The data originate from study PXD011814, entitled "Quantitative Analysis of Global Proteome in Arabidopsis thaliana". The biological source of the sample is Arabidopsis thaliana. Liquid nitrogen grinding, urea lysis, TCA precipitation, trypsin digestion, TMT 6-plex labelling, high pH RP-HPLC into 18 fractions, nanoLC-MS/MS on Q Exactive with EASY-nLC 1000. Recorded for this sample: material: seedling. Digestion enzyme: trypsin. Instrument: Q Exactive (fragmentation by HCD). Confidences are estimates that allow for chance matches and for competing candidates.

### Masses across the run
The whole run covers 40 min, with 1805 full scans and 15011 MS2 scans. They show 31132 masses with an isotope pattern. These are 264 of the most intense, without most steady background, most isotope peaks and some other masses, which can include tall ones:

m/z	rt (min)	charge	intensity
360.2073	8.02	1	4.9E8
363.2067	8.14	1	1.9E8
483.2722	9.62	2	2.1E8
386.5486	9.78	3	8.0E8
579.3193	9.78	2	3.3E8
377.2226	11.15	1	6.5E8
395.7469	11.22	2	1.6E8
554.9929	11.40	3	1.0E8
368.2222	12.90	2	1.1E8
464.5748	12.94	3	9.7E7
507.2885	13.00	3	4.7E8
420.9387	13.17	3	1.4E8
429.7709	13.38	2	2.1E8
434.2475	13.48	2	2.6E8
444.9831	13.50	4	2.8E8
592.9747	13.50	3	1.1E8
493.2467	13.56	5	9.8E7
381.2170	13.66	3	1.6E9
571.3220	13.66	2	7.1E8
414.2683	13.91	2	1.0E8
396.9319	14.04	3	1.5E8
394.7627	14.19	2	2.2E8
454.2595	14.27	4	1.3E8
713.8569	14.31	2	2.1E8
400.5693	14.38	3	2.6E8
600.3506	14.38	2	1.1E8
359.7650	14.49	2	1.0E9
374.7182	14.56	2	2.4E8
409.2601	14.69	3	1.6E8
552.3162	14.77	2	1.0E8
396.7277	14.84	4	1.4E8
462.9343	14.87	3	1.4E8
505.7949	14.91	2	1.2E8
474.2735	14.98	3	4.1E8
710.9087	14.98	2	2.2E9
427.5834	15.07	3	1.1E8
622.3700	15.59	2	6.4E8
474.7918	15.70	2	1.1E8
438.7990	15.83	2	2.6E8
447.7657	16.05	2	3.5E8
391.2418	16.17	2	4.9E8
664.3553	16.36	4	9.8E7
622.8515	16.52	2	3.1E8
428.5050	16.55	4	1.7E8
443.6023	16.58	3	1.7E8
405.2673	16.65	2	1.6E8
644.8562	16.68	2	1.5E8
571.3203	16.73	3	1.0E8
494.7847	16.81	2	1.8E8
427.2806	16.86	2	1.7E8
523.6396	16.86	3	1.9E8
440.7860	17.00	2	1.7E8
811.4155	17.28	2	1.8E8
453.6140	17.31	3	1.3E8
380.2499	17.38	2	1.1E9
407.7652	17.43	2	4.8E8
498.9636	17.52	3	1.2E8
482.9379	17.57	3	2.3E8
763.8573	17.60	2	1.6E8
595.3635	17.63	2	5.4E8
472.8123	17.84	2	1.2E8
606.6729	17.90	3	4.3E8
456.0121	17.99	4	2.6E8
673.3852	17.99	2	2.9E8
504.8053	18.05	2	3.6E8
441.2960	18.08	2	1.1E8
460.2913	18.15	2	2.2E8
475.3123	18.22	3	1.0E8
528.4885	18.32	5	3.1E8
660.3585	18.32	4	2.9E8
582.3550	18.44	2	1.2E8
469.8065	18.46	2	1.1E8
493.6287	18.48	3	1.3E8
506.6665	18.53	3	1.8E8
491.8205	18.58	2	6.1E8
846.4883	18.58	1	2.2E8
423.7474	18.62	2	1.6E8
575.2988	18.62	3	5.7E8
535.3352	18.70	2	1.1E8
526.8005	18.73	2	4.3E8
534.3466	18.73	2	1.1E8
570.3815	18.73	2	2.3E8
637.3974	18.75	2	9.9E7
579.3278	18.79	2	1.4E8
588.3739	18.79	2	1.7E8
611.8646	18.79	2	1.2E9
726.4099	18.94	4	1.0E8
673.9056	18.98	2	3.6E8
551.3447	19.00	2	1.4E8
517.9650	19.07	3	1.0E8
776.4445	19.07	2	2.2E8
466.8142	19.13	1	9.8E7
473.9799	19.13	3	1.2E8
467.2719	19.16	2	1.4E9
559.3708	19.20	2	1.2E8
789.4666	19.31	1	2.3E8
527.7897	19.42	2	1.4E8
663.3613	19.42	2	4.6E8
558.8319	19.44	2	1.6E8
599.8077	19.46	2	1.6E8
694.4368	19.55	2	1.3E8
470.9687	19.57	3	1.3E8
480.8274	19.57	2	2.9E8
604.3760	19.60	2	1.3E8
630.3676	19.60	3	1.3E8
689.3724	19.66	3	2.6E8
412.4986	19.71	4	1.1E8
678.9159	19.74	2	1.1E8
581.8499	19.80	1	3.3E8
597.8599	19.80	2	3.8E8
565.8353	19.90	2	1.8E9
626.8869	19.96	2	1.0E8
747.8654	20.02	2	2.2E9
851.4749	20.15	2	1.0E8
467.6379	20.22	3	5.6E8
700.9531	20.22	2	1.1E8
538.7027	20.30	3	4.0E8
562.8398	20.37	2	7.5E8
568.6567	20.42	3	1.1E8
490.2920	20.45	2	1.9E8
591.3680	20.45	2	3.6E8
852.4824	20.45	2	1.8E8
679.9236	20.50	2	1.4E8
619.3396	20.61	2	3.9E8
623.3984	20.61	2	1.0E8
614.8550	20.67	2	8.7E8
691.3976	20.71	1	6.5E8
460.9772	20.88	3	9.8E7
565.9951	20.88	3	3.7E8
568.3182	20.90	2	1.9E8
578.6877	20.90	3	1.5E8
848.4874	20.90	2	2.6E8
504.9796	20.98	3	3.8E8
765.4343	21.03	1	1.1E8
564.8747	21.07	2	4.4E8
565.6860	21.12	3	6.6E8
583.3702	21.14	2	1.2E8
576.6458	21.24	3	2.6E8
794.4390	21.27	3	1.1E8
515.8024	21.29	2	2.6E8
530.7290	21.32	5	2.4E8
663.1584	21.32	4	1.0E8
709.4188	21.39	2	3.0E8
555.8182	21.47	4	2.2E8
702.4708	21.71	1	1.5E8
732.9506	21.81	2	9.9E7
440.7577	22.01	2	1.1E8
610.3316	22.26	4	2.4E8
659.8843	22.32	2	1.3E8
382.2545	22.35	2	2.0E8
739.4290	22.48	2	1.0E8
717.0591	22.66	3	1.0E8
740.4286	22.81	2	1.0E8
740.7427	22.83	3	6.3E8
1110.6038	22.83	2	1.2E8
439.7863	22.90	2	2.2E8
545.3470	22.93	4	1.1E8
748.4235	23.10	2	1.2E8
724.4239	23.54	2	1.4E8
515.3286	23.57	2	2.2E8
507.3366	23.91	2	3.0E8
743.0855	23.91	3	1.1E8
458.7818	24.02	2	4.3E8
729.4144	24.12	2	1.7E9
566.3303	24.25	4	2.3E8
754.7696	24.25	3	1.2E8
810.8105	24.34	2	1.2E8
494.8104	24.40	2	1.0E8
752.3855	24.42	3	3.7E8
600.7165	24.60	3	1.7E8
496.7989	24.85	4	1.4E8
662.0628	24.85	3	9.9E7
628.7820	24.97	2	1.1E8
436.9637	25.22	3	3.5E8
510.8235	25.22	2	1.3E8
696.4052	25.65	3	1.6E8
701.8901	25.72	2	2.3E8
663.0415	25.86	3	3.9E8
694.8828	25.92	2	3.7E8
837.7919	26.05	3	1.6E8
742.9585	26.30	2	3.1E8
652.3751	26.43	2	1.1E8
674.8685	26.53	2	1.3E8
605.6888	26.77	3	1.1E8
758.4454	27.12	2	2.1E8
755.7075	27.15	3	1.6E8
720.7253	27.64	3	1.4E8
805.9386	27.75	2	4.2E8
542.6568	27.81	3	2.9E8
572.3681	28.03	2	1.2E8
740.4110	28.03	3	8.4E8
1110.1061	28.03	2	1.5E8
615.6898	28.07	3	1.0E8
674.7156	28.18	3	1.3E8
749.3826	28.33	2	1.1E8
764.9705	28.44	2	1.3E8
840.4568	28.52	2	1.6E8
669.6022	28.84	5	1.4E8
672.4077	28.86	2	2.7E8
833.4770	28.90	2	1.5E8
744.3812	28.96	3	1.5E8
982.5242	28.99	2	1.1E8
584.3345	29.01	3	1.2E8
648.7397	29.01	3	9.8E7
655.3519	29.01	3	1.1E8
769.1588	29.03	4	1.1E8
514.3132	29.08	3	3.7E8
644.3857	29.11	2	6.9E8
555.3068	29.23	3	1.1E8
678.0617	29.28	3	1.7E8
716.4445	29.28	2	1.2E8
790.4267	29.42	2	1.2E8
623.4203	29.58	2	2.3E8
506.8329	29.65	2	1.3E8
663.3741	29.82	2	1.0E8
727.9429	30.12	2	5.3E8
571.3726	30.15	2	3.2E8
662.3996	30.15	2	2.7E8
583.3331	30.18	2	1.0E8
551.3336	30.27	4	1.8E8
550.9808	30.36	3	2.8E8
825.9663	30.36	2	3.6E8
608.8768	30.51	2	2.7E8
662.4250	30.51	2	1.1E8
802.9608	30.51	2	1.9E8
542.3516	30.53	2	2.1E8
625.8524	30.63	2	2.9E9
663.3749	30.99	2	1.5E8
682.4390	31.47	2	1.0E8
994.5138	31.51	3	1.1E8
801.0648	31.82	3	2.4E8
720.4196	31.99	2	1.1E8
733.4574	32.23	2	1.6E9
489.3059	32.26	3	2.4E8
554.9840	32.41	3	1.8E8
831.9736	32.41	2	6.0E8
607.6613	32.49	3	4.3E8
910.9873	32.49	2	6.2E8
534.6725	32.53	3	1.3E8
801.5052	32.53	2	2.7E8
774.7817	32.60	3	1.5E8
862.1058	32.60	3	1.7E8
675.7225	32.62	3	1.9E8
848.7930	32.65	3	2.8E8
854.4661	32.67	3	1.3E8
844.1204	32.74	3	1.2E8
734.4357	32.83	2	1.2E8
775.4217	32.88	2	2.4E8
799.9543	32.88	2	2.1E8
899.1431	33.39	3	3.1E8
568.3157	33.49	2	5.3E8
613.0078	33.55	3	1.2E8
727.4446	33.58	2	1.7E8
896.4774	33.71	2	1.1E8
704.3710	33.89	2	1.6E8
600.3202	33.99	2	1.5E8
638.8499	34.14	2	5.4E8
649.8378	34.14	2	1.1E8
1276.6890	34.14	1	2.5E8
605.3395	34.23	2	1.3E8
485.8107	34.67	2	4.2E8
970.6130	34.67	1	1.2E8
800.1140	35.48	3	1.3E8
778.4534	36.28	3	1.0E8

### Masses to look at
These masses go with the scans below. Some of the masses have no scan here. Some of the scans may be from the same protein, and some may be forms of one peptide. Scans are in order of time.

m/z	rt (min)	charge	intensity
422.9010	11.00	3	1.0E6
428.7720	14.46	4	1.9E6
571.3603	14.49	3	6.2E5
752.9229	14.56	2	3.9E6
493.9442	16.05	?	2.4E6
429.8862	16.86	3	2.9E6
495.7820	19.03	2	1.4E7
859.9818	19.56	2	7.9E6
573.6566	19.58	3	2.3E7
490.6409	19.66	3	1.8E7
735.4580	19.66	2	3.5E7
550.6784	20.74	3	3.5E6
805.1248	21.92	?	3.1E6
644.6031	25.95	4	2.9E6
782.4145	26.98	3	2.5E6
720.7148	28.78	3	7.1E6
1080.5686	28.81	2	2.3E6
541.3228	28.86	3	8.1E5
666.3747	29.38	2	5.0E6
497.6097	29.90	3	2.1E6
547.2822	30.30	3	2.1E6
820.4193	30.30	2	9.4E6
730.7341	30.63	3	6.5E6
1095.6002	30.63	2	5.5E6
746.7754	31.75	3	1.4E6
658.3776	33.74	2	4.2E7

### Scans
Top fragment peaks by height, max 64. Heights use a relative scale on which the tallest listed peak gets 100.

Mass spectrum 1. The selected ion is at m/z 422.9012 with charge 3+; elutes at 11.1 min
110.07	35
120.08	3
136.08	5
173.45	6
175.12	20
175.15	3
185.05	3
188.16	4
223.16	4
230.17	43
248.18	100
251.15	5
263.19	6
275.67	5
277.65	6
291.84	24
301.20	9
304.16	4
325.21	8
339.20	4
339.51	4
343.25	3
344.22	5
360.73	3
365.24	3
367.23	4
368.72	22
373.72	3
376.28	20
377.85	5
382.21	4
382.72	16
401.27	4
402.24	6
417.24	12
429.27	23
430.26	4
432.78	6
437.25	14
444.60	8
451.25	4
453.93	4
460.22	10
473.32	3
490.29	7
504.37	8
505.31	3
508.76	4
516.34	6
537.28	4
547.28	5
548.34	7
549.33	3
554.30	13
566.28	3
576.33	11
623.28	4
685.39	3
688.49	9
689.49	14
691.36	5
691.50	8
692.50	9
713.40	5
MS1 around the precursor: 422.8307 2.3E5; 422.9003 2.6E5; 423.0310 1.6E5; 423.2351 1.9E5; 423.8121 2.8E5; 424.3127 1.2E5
Fragment matches:
110.07 immonium H
120.08 immonium F
175.12 y1
230.17 whole tag
277.65 y4++
301.20 b1
304.16 y2
401.27 a2
417.24 y3
429.27 b2
537.28 y4-NH3
548.34 a3
554.30 y4
576.33 b3
691.36 y5
713.40 b4
Potential peptides:
1. (tmt)-AQFHHLER	99%
Source protein: Protein VASCULAR ASSOCIATED DEATH 1, chloroplastic (VAD1, F4HVW5)

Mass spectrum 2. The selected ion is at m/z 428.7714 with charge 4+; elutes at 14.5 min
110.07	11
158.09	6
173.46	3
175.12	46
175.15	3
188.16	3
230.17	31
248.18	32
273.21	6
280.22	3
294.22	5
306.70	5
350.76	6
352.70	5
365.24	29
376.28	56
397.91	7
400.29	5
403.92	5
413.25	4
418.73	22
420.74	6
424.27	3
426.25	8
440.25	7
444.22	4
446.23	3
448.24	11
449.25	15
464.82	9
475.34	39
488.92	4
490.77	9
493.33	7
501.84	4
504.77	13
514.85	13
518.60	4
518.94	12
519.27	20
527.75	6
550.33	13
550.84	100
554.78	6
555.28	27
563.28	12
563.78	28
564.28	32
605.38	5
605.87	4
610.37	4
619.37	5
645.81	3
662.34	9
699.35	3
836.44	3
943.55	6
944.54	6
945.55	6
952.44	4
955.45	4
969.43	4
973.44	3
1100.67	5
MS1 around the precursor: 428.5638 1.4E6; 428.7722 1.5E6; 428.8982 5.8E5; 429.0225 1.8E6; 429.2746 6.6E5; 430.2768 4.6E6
Fragment matches:
110.07 immonium H
230.17 whole tag
294.22 b1++
306.70 y3++
350.76 b2++
376.28 y1
400.29 b3++
413.25 b7+++
424.27 prec-H2O++++
464.82 b4++
475.34 y2
493.33 b5++
550.84 b6++
610.37 b7-H2O++
619.37 b7++
1100.67 b6
Potential peptides:
1. (tmt)-K(tmt)IVEGDHVK(tmt)	99%
Source protein: Dehydrin ERD10 (ERD10, P42759)

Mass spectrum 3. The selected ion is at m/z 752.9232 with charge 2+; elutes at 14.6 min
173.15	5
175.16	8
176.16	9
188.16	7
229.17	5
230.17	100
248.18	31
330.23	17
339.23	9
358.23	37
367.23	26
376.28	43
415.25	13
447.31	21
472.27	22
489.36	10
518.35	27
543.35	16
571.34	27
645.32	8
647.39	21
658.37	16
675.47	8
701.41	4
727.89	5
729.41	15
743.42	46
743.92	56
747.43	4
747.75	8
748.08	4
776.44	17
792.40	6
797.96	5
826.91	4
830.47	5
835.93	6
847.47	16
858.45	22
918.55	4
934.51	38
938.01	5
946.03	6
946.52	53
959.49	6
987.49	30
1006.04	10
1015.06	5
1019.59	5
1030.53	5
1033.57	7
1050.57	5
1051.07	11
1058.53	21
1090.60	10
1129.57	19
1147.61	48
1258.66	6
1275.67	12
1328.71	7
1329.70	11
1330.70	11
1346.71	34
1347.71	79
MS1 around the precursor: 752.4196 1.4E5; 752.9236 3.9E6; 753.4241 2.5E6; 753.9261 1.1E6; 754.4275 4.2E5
Fragment matches:
230.17 whole tag
330.23 a1
358.23 b1
376.28 y1
415.25 b2
447.31 y2
472.27 b3
518.35 y3
543.35 a4
571.34 b4
647.39 y4
658.37 b5
701.41 a6
729.41 b6
743.92 prec-H2O++
776.44 y5
847.47 y6
858.45 b7
934.51 y7
959.49 a8
987.49 b8
1030.53 a9
1033.57 y8
1058.53 b9
1090.60 y9
1129.57 b10
1147.61 y10
Potential peptides:
1. (tmt)-QGGVSAEEAAK(tmt)	99%
Source protein: Methionine--tRNA ligase, chloroplastic/mitochondrial (OVA1, Q9M2T9)

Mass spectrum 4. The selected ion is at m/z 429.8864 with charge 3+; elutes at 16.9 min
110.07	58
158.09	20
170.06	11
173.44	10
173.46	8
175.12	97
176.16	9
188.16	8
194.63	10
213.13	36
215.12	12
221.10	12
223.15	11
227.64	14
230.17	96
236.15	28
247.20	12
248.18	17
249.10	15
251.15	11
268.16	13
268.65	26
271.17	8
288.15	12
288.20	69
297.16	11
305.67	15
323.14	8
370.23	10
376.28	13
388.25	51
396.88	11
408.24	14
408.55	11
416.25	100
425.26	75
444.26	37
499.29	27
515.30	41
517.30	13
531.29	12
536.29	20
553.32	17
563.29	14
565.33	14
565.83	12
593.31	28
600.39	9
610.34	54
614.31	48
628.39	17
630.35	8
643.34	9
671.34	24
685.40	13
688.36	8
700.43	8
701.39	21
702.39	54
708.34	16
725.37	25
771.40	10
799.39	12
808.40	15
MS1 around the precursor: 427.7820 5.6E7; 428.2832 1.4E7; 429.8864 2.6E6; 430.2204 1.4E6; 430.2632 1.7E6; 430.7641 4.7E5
Fragment matches:
110.07 immonium H
158.09 y1-NH3
175.12 y1
213.13 y3++
223.15 internal-HL-CO
230.17 whole tag
251.15 internal-HL
268.65 y4-NH3++
271.17 y2-NH3
288.20 y2
297.16 y5-NH3++
305.67 y5++
323.14 internal-GQH
388.25 a1
408.24 y3-NH3
408.55 prec-CH4SO+++
416.25 b1
425.26 y3
499.29 b2-CH4SO
536.29 y4-NH3
553.32 y4
563.29 b2
593.31 y5-NH3
610.34 y5
614.31 b3-CH4SO
671.34 b4-CH4SO
708.34 y6-NH3
725.37 y6
799.39 b5-CH4SO
808.40 y7-CH4SO
Potential peptides:
1. (tmt)-WM(ox)N(deam)GQHLR	98%
Source protein: Glutamate--tRNA ligase, chloroplastic/mitochondrial (OVA3, Q9FEA2)

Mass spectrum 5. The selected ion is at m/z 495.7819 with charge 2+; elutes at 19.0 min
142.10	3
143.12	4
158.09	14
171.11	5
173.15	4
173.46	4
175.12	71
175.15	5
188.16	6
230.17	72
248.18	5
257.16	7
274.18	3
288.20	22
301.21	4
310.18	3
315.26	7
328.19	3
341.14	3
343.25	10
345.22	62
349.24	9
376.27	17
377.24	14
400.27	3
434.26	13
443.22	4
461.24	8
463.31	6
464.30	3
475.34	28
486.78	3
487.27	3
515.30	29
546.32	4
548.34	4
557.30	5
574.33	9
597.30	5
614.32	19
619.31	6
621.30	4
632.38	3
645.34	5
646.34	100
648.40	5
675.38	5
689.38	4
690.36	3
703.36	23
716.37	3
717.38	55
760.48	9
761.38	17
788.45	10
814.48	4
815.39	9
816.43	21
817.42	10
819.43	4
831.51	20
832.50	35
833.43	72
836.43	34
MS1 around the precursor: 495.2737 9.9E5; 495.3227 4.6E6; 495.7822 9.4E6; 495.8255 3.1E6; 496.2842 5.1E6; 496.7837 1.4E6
Fragment matches:
143.12 internal-AV-CO
158.09 y1-NH3
171.11 internal-AV
175.12 y1
230.17 whole tag
257.16 y2-NH3
274.18 y2
328.19 y3-NH3
341.14 internal-GPDA
345.22 y3
349.24 a1
377.24 b1
434.26 b2
443.22 y4-NH3
486.78 prec-H2O++
487.27 prec-NH3++
557.30 y5
597.30 y6-NH3
614.32 y6
646.34 b4
689.38 a5
717.38 b5
Potential peptides:
1. (tmt)-FGPDAVR	55%
Source protein: Methionine--tRNA ligase, chloroplastic/mitochondrial (OVA1, Q9M2T9), if the peptide is right

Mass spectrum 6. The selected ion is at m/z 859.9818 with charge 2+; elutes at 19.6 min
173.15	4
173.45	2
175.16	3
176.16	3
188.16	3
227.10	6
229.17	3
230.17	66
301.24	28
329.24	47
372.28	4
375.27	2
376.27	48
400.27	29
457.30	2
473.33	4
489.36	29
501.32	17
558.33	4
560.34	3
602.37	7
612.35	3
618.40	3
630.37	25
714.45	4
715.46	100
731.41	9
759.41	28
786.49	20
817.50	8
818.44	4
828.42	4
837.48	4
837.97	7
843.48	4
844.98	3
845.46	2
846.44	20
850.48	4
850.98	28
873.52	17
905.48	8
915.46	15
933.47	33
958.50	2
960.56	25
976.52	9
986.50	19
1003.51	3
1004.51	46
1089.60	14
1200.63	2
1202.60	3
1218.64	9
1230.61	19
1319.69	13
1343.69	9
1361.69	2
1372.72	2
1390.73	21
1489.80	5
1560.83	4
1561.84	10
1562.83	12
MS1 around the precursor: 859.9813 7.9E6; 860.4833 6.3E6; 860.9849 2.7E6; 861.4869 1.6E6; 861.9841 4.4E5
Fragment matches:
227.10 internal-PE
230.17 whole tag
301.24 a1
329.24 b1
372.28 a2
376.27 y1
400.27 b2
473.33 a3
489.36 y2
501.32 b3
602.37 a4
612.35 b4-H2O
618.40 y3
630.37 b4
715.46 y4
731.41 a5
759.41 b5
786.49 y5
818.44 a6
828.42 b6-H2O
846.44 b6
850.98 prec-H2O++
873.52 y6
905.48 a7
915.46 b7-H2O
933.47 b7
960.56 y7
976.52 a8
986.50 b8-H2O
1004.51 b8
1089.60 y8
1200.63 y9-H2O
1202.60 a10
1218.64 y9
1230.61 b10
1319.69 y10
1343.69 b11
1372.72 y11-H2O
1390.73 y11
Potential peptides:
1. (tmt)-VATEESSAPEIK(tmt)	99%
Source protein: Dehydrin ERD10 (ERD10, P42759)

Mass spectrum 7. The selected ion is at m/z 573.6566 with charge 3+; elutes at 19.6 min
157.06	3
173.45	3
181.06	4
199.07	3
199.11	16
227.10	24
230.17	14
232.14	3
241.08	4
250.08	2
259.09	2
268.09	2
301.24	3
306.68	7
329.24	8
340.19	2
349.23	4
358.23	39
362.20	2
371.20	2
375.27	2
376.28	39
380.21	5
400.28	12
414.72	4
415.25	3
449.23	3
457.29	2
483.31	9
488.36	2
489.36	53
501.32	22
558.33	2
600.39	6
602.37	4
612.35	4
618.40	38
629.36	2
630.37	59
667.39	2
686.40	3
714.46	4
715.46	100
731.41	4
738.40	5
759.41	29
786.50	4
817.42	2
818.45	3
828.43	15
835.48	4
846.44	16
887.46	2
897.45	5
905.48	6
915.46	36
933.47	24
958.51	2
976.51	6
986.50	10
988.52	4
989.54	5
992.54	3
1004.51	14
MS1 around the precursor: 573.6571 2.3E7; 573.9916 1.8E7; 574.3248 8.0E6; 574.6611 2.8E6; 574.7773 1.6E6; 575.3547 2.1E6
The same neutral mass as scan 6, at another charge and at about the same time. Shared peaks include that scan's b6, b7, b8, y1, y2, y3, y4 and y5.
Fragment matches:
199.11 internal-PE-CO
227.10 internal-PE
230.17 whole tag
241.08 internal-EE-H2O
259.09 internal-EE
301.24 a1
329.24 b1
340.19 internal-PEI
349.23 y4-H2O++
358.23 y4++
376.28 y1
400.28 b2
483.31 b3-H2O
489.36 y2
501.32 b3
600.39 y3-H2O
602.37 a4
612.35 b4-H2O
618.40 y3
630.37 b4
715.46 y4
731.41 a5
759.41 b5
786.50 y5
818.45 a6
828.43 b6-H2O
846.44 b6
905.48 a7
915.46 b7-H2O
933.47 b7
976.51 a8
986.50 b8-H2O
1004.51 b8
Potential peptides:
1. (tmt)-VATEESSAPEIK(tmt)	99%
Source protein: Dehydrin ERD10 (ERD10, P42759)

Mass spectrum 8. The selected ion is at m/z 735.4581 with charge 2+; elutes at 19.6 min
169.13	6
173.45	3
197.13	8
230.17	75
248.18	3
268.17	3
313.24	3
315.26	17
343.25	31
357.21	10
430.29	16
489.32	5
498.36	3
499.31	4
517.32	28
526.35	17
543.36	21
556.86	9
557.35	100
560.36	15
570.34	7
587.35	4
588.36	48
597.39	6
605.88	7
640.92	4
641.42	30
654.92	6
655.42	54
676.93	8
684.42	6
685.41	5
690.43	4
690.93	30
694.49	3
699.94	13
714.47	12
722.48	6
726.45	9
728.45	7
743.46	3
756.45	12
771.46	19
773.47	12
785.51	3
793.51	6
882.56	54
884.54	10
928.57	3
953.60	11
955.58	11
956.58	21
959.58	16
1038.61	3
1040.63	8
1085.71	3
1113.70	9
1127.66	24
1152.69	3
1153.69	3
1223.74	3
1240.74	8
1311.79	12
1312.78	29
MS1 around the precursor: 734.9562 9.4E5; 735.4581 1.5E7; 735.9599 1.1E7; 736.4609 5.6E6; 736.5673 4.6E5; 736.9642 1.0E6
Fragment matches:
169.13 internal-PV-CO
197.13 internal-PV
230.17 whole tag
268.17 internal-PVA
315.26 a1
343.25 b1
357.21 y4
430.29 b2
489.32 a3
499.31 b3-H2O
517.32 b3
526.35 internal-PAK(tmt)
557.35 b7++
560.36 a4
570.34 b4-H2O
588.36 b4
597.39 internal-APAK(tmt)
605.88 b8++
655.42 b9++
685.41 b5
690.93 b10++
714.47 y5
722.48 internal-PAK(tmt)PV
726.45 prec-H2O++
728.45 a6
756.45 b6
785.51 y6
793.51 internal-PAK(tmt)PVA
882.56 y7
953.60 y8
1040.63 y9
1085.71 a7
1113.70 b7
1127.66 y10
Potential peptides:
1. (tmt)-LSSAPAK(tmt)PVAA	99%
Source protein: Small ribosomal subunit protein eS6y (RPS6B, P51430)

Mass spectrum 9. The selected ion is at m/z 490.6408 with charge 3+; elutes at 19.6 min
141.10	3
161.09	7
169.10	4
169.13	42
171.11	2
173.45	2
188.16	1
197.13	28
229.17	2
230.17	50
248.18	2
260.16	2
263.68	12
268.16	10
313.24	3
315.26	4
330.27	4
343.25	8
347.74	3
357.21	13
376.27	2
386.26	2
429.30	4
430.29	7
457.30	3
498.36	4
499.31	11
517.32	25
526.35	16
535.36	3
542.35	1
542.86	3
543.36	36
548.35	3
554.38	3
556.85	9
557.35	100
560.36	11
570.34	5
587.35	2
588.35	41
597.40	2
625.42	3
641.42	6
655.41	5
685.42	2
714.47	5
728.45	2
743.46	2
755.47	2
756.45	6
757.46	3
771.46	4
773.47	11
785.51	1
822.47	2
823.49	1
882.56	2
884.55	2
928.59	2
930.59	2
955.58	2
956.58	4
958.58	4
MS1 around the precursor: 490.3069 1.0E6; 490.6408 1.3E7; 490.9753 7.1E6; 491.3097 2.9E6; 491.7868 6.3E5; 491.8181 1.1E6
Same neutral mass as scan 8, at another charge and at about the same time. Shared peaks include scan 8's b4, b6, b7++, b9++, y4, y5, y6 and y7.
Fragment matches:
141.10 internal-AP-CO
161.09 y2
169.10 internal-AP
169.13 internal-PV-CO
171.11 internal-VA
197.13 internal-PV
230.17 whole tag
260.16 y3
268.16 internal-PVA
315.26 a1
343.25 b1
357.21 y4
429.30 internal-AK(tmt)
430.29 b2
499.31 b3-H2O
517.32 b3
526.35 internal-PAK(tmt)
548.35 b7-H2O++
557.35 b7++
560.36 a4
570.34 b4-H2O
588.35 b4
625.42 internal-AK(tmt)PV
655.41 b9++
714.47 y5
728.45 a6
756.45 b6
785.51 y6
882.56 y7
Potential peptides:
1. (tmt)-LSSAPAK(tmt)PVAA	99%
Source protein: Small ribosomal subunit protein eS6y (RPS6B, P51430)

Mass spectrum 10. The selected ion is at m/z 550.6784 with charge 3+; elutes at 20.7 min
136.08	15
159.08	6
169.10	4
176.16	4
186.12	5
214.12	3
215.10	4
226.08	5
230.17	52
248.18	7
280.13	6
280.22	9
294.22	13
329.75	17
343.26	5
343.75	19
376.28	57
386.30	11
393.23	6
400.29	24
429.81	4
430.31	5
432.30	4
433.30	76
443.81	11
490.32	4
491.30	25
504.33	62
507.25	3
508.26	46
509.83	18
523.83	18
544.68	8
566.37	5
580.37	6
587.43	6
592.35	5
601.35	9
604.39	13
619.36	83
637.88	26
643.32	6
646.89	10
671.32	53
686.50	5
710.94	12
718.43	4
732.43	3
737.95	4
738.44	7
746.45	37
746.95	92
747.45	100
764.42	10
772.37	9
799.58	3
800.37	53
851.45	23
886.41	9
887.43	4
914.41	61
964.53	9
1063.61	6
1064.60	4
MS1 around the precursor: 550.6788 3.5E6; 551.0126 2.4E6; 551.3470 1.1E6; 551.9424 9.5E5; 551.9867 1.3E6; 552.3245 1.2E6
Fragment matches:
230.17 whole tag
294.22 b1++
343.75 b2++
376.28 y1
400.29 b3++
443.81 b4++
491.30 y2
523.83 b5++
544.68 prec-H2O+++
580.37 b6++
587.43 b1
604.39 y3
637.88 b7++
686.50 b2
764.42 y4
799.58 b3
851.45 y5
964.53 y6
1063.61 y7
Potential peptides:
1. (tmt)-K(tmt)VLSC(cam)IDK(tmt)	99%
Source protein: ATPase 1, plasma membrane-type (AHA1, P20649)

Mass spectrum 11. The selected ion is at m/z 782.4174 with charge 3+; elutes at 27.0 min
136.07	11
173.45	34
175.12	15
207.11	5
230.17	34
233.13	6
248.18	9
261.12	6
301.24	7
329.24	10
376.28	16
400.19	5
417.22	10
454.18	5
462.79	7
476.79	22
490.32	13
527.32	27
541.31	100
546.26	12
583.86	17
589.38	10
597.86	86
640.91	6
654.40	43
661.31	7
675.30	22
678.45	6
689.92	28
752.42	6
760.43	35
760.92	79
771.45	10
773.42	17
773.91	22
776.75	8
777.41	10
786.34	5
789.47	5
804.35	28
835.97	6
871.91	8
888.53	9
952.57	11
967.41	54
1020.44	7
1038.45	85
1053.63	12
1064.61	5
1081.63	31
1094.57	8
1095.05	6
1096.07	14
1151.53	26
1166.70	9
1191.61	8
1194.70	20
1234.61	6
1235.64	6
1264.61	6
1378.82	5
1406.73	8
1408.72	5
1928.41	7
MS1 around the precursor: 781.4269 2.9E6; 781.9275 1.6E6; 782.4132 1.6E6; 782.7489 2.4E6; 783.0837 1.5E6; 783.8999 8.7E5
Fragment matches:
136.07 immonium Y
175.12 y1
230.17 whole tag
400.19 y3-NH3
417.22 y3
476.79 b7++
541.31 b8++
546.26 y4
597.86 b9++
654.40 b10++
675.30 y5
678.45 b4-NH3
689.92 b11++
771.45 b12++
786.34 y6-H2O
804.35 y6
835.97 b13++
952.57 b7
967.41 y7
1020.44 y8-H2O
1038.45 y8
1053.63 a8
1064.61 b8-NH3
1081.63 b8
1151.53 y9
1166.70 a9
1194.70 b9
1264.61 y10
1378.82 b11
Potential peptides:
1. (tmt)-RVPLAGEELIAYEEEQNR	99%
Source protein: Cleavage and polyadenylation specificity factor subunit 2 (CPSF100, Q9LKF9)

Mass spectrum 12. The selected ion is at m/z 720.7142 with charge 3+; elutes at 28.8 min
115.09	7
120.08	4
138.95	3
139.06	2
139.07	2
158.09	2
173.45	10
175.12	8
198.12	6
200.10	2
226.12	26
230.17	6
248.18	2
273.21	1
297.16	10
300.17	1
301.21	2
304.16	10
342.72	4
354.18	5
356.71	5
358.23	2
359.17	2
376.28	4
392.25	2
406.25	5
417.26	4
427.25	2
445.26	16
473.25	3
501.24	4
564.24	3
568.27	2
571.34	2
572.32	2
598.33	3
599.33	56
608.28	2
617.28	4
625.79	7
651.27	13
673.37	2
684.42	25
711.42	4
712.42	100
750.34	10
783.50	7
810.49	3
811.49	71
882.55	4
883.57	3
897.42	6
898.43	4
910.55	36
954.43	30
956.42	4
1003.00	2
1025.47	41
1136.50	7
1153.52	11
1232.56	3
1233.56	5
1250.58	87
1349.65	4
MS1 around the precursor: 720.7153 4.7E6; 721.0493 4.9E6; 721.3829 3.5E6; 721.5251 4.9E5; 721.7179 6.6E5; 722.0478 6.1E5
Fragment matches:
120.08 immonium F
158.09 y1-NH3
175.12 y1
198.12 internal-PQ-CO
200.10 internal-QA
226.12 internal-PQ
230.17 whole tag
273.21 a1
297.16 internal-PQA
301.21 b1
304.16 y2
354.18 internal-PQAG
358.23 b2
417.26 a3
427.25 b3-H2O
445.26 b3
501.24 internal-PQAGF
564.24 y4
568.27 y10-H2O++
571.34 a5
599.33 b5
617.28 y11-NH3++
625.79 y11++
651.27 y5
684.42 a6
712.42 b6
750.34 y6
783.50 a7
811.49 b7
897.42 y7
910.55 b8
954.43 y8
1025.47 y9
1136.50 y10-NH3
1153.52 y10
1233.56 y11-NH3
1250.58 y11
1349.65 y12
Potential peptides:
1. (tmt)-AGSPGIVVPQAGFVSMEER	99%
Source protein: Glutamate--tRNA ligase, chloroplastic/mitochondrial (OVA3, Q9FEA2)

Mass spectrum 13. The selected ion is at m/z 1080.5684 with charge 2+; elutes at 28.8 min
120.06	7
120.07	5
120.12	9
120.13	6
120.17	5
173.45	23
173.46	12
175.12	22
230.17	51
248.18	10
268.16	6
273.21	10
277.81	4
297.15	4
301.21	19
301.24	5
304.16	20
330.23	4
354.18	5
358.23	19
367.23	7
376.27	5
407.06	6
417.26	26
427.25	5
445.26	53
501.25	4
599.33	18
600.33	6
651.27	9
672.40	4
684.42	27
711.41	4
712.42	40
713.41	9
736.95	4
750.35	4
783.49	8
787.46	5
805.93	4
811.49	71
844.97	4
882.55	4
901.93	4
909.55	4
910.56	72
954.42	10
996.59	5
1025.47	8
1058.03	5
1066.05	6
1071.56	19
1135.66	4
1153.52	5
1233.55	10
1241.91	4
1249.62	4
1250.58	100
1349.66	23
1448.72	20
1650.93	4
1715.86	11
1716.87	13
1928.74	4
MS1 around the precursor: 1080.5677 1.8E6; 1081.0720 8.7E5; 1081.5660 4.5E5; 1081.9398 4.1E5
The same neutral mass as scan 12, at another charge and at about the same time. Shared peaks include that scan's y2, y5, y6, y8, y9, y10, y11 and y12.
Fragment matches:
175.12 y1
230.17 whole tag
268.16 internal-PGI
273.21 a1
297.15 internal-PQA
301.21 b1
304.16 y2
330.23 a2
354.18 internal-PQAG
358.23 b2
367.23 internal-PGIV
417.26 a3
427.25 b3-H2O
445.26 b3
501.25 internal-PQAGF
599.33 b5
651.27 y5
684.42 a6
712.42 b6
750.35 y6
783.49 a7
811.49 b7
882.55 a8
910.56 b8
954.42 y8
1025.47 y9
1071.56 prec-H2O++
1135.66 b10
1153.52 y10
1233.55 y11-NH3
1250.58 y11
1349.66 y12
1448.72 y13
1715.86 y16
1716.87 y16 isotope
Potential peptides:
1. (tmt)-AGSPGIVVPQAGFVSMEER	99%
Source protein: Glutamate--tRNA ligase, chloroplastic/mitochondrial (OVA3, Q9FEA2)

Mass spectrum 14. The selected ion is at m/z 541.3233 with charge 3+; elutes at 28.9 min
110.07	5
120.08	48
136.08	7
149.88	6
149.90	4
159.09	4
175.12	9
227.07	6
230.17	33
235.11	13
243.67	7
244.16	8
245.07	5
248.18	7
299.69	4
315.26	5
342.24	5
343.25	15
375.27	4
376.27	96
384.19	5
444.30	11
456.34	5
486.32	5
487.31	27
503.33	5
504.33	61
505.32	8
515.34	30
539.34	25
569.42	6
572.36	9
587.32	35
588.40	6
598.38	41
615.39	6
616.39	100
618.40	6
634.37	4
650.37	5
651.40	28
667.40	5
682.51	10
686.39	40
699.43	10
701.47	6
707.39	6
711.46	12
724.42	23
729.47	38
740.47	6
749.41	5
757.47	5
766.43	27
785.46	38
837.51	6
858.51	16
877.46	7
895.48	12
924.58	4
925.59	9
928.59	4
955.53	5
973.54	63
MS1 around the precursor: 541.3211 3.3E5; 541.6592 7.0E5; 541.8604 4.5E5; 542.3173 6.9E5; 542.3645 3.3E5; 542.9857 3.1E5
Fragment matches:
136.08 immonium Y
230.17 whole tag
315.26 a1
343.25 b1
376.27 y1
444.30 a2
539.34 y2
587.32 b3
650.37 y3-NH3
667.40 y3
686.39 b4
707.39 y4-NH3
724.42 y4
757.47 a5
785.46 b5
837.51 y5
Potential peptides:
1. (tmt)-LEDVVIGQYK(tmt)	99%
Source protein: Glucose-6-phosphate 1-dehydrogenase 3, chloroplastic (G6PD3, Q8L743)

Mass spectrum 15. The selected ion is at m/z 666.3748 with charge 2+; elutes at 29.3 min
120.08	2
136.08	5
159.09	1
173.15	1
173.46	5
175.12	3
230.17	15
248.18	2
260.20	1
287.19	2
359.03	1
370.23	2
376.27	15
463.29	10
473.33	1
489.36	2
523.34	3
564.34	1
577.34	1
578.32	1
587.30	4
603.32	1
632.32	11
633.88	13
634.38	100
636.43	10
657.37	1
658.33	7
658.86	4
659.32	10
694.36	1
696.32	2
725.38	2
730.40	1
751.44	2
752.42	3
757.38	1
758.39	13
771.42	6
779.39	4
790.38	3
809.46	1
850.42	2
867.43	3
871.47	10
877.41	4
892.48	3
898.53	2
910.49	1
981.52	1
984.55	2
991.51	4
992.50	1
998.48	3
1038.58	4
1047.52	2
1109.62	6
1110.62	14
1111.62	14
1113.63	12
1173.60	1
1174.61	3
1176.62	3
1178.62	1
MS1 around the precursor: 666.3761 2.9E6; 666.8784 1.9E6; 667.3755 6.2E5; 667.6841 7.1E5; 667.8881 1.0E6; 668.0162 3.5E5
Fragment matches:
120.08 immonium F
230.17 whole tag
287.19 b1
370.23 b2-CH4SO
376.27 y1
489.36 y2
632.32 b4-CH4SO
634.38 prec-CH4SO++
636.43 y3
657.37 prec-H2O++
696.32 b4
779.39 b5-CH4SO
892.48 b6-CH4SO
898.53 y5
Potential peptides:
1. (tmt)-GM(ox)FDFLK(tmt)	90%
Source protein: Dehydrin ERD10 (ERD10, P42759)

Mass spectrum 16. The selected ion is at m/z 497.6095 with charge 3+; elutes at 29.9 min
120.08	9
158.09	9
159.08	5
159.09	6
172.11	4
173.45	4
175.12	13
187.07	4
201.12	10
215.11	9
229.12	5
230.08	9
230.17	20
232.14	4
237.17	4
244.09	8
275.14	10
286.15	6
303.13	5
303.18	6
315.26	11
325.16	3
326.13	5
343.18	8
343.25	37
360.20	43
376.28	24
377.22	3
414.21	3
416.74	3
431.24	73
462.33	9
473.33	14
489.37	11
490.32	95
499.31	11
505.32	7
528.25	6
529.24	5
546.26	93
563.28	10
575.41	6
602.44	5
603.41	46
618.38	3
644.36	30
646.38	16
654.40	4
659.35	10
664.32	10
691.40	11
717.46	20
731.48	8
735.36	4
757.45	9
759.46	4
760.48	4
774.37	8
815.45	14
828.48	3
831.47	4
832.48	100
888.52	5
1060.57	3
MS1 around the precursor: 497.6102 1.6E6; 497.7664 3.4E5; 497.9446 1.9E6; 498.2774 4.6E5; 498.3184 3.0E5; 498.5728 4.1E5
Fragment matches: no assignments
Potential peptides: unassigned

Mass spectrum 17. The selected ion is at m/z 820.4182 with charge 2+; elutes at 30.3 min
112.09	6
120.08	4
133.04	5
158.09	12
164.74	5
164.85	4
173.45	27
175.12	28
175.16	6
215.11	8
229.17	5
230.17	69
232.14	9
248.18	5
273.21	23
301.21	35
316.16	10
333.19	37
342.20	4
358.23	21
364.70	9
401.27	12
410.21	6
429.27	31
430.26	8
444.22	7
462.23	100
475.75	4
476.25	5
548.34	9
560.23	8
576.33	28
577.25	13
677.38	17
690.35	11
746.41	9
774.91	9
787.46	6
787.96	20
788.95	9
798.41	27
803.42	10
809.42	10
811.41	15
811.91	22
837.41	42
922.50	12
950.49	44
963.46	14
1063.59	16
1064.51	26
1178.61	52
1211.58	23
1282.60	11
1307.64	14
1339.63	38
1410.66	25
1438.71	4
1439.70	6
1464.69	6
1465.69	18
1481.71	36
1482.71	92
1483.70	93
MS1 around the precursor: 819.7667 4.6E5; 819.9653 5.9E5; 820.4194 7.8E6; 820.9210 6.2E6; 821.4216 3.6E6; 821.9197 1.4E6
Fragment matches:
112.09 immonium R-NH3
120.08 immonium F
133.04 immonium C(cam)
158.09 y1-NH3
175.12 y1
215.11 y2-NH3
230.17 whole tag
232.14 y2
273.21 a1
301.21 b1
316.16 y3-NH3
333.19 y3
342.20 internal-LLD
358.23 b2
401.27 a3
429.27 b3
444.22 y4-H2O
462.23 y4
548.34 a4
560.23 y5-NH3
576.33 b4
577.25 y5
677.38 b5
690.35 y6
803.42 y7
811.41 prec-H2O++
811.91 prec-NH3++
837.41 b6
922.50 a7
950.49 b7
963.46 y8
1063.59 b8
1064.51 y9
1178.61 b9
1211.58 y10
1282.60 y11
1307.64 b10
1339.63 y12
Potential peptides:
1. (tmt)-AGAFTC(cam)LLDETGR	99%
Source protein: Haloacid dehalogenase-like hydrolase domain-containing protein At2g33255 (At2g33255, Q8RYE9)

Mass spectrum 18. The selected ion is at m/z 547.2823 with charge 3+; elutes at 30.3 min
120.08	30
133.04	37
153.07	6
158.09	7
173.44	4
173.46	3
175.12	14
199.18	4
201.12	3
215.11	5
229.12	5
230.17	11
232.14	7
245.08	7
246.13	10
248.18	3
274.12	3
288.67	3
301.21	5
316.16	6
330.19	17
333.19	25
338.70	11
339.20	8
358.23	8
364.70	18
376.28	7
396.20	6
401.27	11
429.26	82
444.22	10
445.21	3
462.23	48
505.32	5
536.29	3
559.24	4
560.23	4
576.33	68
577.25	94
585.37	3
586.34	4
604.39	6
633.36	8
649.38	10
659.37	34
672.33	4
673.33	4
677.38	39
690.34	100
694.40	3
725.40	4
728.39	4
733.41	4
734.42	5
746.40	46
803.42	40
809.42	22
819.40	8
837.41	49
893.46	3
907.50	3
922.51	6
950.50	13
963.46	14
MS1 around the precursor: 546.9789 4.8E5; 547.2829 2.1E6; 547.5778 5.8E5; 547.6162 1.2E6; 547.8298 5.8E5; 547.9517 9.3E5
Same neutral mass as scan 17, at another charge and at about the same time. Shared peaks include that scan's y1, y2, y3, y4, y5, y6, y7 and y8.
Fragment matches:
120.08 immonium F
133.04 immonium C(cam)
158.09 y1-NH3
175.12 y1
201.12 internal-LD-CO
215.11 y2-NH3
229.12 internal-LD
230.17 whole tag
232.14 y2
245.08 internal-DE
246.13 internal-C(cam)L-CO
274.12 internal-C(cam)L
301.21 b1
333.19 y3
358.23 b2
401.27 a3
429.26 b3
444.22 y4-H2O
462.23 y4
559.24 y5-H2O
560.23 y5-NH3
576.33 b4
577.25 y5
649.38 a5
659.37 b5-H2O
672.33 y6-H2O
677.38 b5
690.34 y6
803.42 y7
809.42 a6
819.40 b6-H2O
837.41 b6
950.50 b7
963.46 y8
Potential peptides:
1. (tmt)-AGAFTC(cam)LLDETGR	99%
Source protein: Haloacid dehalogenase-like hydrolase domain-containing protein At2g33255 (At2g33255, Q8RYE9)

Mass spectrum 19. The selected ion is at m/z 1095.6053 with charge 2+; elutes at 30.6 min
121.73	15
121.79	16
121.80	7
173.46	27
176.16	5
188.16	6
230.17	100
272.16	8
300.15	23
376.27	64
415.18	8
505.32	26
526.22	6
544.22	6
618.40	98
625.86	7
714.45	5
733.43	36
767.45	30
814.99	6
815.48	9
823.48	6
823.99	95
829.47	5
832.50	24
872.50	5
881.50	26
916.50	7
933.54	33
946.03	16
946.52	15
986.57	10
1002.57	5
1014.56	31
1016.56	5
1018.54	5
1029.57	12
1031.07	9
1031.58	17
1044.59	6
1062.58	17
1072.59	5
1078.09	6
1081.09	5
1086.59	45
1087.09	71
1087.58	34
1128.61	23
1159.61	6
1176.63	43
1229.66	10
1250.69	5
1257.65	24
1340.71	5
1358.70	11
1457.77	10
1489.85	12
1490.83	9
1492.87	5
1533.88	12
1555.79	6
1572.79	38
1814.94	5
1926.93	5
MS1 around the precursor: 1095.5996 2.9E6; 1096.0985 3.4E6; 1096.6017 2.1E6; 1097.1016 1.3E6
Fragment matches:
230.17 whole tag
272.16 a3
300.15 b3
376.27 y1
415.18 internal-GLED
505.32 y2
526.22 b5-H2O
544.22 b5
618.40 y3
733.43 y4
767.45 y9++
814.99 y10-H2O++
815.48 y5-NH3
823.99 y10++
832.50 y5
872.50 y11-H2O++
881.50 y11++
933.54 y6
946.03 y12++
986.57 a7
1002.57 y13++
1014.56 b7
1031.07 y14++
1031.58 y14++ isotope
1044.59 y7-H2O
1062.58 y7
1086.59 prec-H2O++
1087.09 prec-NH3++
1128.61 b8
1159.61 y8-NH3
1176.63 y8
1229.66 a9
1257.65 b9
1340.71 b10-H2O
1358.70 b10
1457.77 b11
1533.88 y9
1555.79 b12-NH3
1572.79 b12
1814.94 b14
Potential peptides:
1. (ac)-SGLEDIK(tmt)NETVDLEK(tmt)	90%
Source protein: ATPase 1, plasma membrane-type (AHA1, P20649)

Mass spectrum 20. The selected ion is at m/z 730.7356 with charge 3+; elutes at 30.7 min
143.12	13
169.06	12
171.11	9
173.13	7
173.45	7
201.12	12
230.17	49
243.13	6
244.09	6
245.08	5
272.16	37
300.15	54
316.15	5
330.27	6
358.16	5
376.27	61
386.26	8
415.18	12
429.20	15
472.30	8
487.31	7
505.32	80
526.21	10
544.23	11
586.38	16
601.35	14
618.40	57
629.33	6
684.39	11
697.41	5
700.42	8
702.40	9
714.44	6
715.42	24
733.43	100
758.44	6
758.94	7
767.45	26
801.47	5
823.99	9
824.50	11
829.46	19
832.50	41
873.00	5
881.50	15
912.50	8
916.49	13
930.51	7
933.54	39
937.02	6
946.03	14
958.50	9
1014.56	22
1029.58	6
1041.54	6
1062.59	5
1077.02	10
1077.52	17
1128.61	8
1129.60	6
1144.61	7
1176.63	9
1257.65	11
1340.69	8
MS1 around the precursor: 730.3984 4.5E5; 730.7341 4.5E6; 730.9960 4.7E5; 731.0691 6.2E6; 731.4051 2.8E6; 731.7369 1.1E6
The same neutral mass as scan 19, at another charge and at about the same time. The peaks in common include that scan's y5, y6, y7, y8, y9++, y10++, y11++ and y12++.
Fragment matches:
143.12 internal-GL-CO
169.06 b2-H2O
171.11 internal-GL
173.13 internal-TV-CO
201.12 internal-TV
230.17 whole tag
243.13 internal-LE
244.09 internal-NE
245.08 internal-ED
272.16 a3
300.15 b3
316.15 internal-TVD
358.16 internal-LED
376.27 y1
415.18 internal-GLED
429.20 b4
487.31 y2-H2O
505.32 y2
526.21 b5-H2O
544.23 b5
586.38 internal-DIK(tmt)
601.35 internal-K(tmt)NE
618.40 y3
629.33 b9++
700.42 internal-DIK(tmt)N
702.40 internal-K(tmt)NET
715.42 y4-H2O
733.43 y4
758.44 y9-H2O++
758.94 y9-NH3++
767.45 y9++
823.99 y10++
824.50 y10++ isotope
832.50 y5
881.50 y11++
933.54 y6
937.02 y12-H2O++
946.03 y12++
1014.56 b7
1062.59 y7
1128.61 b8
1176.63 y8
1257.65 b9
1340.69 b10-H2O
Potential peptides:
1. (ac)-SGLEDIK(tmt)NETVDLEK(tmt)	99%
Source protein: ATPase 1, plasma membrane-type (AHA1, P20649)

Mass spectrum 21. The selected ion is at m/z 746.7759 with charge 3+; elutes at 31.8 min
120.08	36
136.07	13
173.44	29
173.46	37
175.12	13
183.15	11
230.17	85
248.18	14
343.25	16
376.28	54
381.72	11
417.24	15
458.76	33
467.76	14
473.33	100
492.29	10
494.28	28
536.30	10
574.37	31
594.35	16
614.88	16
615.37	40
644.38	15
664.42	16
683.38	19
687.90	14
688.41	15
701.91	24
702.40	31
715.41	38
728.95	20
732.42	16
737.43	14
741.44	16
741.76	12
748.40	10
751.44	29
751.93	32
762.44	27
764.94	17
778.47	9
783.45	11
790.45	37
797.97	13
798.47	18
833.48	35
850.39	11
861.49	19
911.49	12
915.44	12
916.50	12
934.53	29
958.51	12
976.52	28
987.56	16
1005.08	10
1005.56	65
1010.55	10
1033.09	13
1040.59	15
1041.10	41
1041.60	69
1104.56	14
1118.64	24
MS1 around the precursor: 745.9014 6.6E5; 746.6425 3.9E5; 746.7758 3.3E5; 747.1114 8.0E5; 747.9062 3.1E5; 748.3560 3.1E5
Fragment matches:
120.08 immonium F
230.17 whole tag
343.25 b1
376.28 y1
536.30 y2
614.88 b7++
644.38 b4
664.42 b8++
683.38 y3
728.95 b9++
778.47 b10++
797.97 y9++
798.47 y9++ isotope
911.49 y5
1010.55 y6
Potential peptides:
1. (tmt)-LSVDK(tmt)NLVEVFC(cam)K(tmt)	99%
Source protein: ATPase 1, plasma membrane-type (AHA1, P20649) (or a close relative)

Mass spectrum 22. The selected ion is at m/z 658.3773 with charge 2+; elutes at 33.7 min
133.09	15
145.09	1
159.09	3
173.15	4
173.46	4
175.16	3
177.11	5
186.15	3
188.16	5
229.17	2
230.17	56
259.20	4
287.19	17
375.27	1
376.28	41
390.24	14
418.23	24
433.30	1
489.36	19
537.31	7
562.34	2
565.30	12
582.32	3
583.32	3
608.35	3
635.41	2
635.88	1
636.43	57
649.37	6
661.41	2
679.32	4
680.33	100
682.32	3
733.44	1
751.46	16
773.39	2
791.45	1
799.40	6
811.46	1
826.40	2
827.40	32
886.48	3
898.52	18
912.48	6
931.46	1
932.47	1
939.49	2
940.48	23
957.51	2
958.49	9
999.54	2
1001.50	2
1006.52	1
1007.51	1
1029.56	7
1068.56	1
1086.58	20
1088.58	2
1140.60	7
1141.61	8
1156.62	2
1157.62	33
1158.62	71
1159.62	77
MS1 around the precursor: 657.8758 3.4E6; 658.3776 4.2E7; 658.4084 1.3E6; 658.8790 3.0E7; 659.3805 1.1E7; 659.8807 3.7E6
Against scan 15, this peptide measures about 16.00 Da lighter. Shared peaks include scan 15's b1, y1, y2, y3 and y5. Shifted by that mass: that scan's b4 to 680.33.
Fragment matches:
230.17 whole tag
259.20 a1
287.19 b1
376.28 y1
390.24 a2
418.23 b2
489.36 y2
537.31 a3
565.30 b3
636.43 y3
649.37 prec-H2O++
680.33 b4
733.44 y4-H2O
751.46 y4
799.40 a5
827.40 b5
898.52 y5
912.48 a6
940.48 b6
1029.56 y6
Potential peptides:
1. (tmt)-GMFDFLK(tmt)	99%
Source protein: Dehydrin ERD10 (ERD10, P42759)

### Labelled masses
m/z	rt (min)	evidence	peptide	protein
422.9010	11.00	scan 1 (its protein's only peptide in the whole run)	(tmt)-AQFHHLER	VAD1 (rests on one peptide)
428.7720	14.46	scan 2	(tmt)-K(tmt)IVEGDHVK(tmt)	ERD10
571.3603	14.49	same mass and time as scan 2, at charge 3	(tmt)-K(tmt)IVEGDHVK(tmt)	ERD10
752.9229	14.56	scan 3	(tmt)-QGGVSAEEAAK(tmt)	OVA1
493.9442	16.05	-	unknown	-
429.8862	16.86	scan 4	(tmt)-WM(ox)N(deam)GQHLR	OVA3
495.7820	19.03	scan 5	(tmt)-FGPDAVR (uncertain)	OVA1, if the peptide is right
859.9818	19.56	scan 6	(tmt)-VATEESSAPEIK(tmt)	ERD10
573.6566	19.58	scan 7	(tmt)-VATEESSAPEIK(tmt)	ERD10
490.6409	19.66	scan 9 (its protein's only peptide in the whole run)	(tmt)-LSSAPAK(tmt)PVAA	RPS6B (rests on one peptide)
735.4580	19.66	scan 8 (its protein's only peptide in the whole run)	(tmt)-LSSAPAK(tmt)PVAA	RPS6B (rests on one peptide)
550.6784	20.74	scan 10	(tmt)-K(tmt)VLSC(cam)IDK(tmt)	AHA1
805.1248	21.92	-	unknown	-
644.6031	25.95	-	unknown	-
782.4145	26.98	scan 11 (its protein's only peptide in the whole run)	(tmt)-RVPLAGEELIAYEEEQNR	CPSF100 (rests on one peptide)
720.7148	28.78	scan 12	(tmt)-AGSPGIVVPQAGFVSMEER	OVA3
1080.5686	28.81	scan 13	(tmt)-AGSPGIVVPQAGFVSMEER	OVA3
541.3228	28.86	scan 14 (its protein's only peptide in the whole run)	(tmt)-LEDVVIGQYK(tmt)	G6PD3 (rests on one peptide)
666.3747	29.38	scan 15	(tmt)-GM(ox)FDFLK(tmt)	ERD10
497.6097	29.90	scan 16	unknown	-
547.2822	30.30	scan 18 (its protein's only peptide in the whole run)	(tmt)-AGAFTC(cam)LLDETGR	At2g33255 (rests on one peptide)
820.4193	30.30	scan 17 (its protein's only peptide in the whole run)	(tmt)-AGAFTC(cam)LLDETGR	At2g33255 (rests on one peptide)
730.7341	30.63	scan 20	(ac)-SGLEDIK(tmt)NETVDLEK(tmt)	AHA1
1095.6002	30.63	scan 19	(ac)-SGLEDIK(tmt)NETVDLEK(tmt)	AHA1
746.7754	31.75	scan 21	(tmt)-LSVDK(tmt)NLVEVFC(cam)K(tmt)	AHA1 (or a close relative)
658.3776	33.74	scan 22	(tmt)-GMFDFLK(tmt)	ERD10

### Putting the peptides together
- Scans 2, 6, 7, 15 and 22: 3 peptides of Dehydrin ERD10 (ERD10, P42759). These scans cover residues 17-28, 31-37 and 129-137 of its 260 residues.
- Scans 4, 12 and 13: 2 peptides of Glutamate--tRNA ligase, chloroplastic/mitochondrial (OVA3, Q9FEA2). These scans cover residues 370-377 and 524-542 of its 570 residues.
- Scans 10, 19, 20 and 21: 3 peptides of ATPase 1, plasma membrane-type (AHA1, P20649). These scans cover residues 2-16, 339-351 and 442-449 of its 949 residues. 1 of the peptides could also come from a close relative.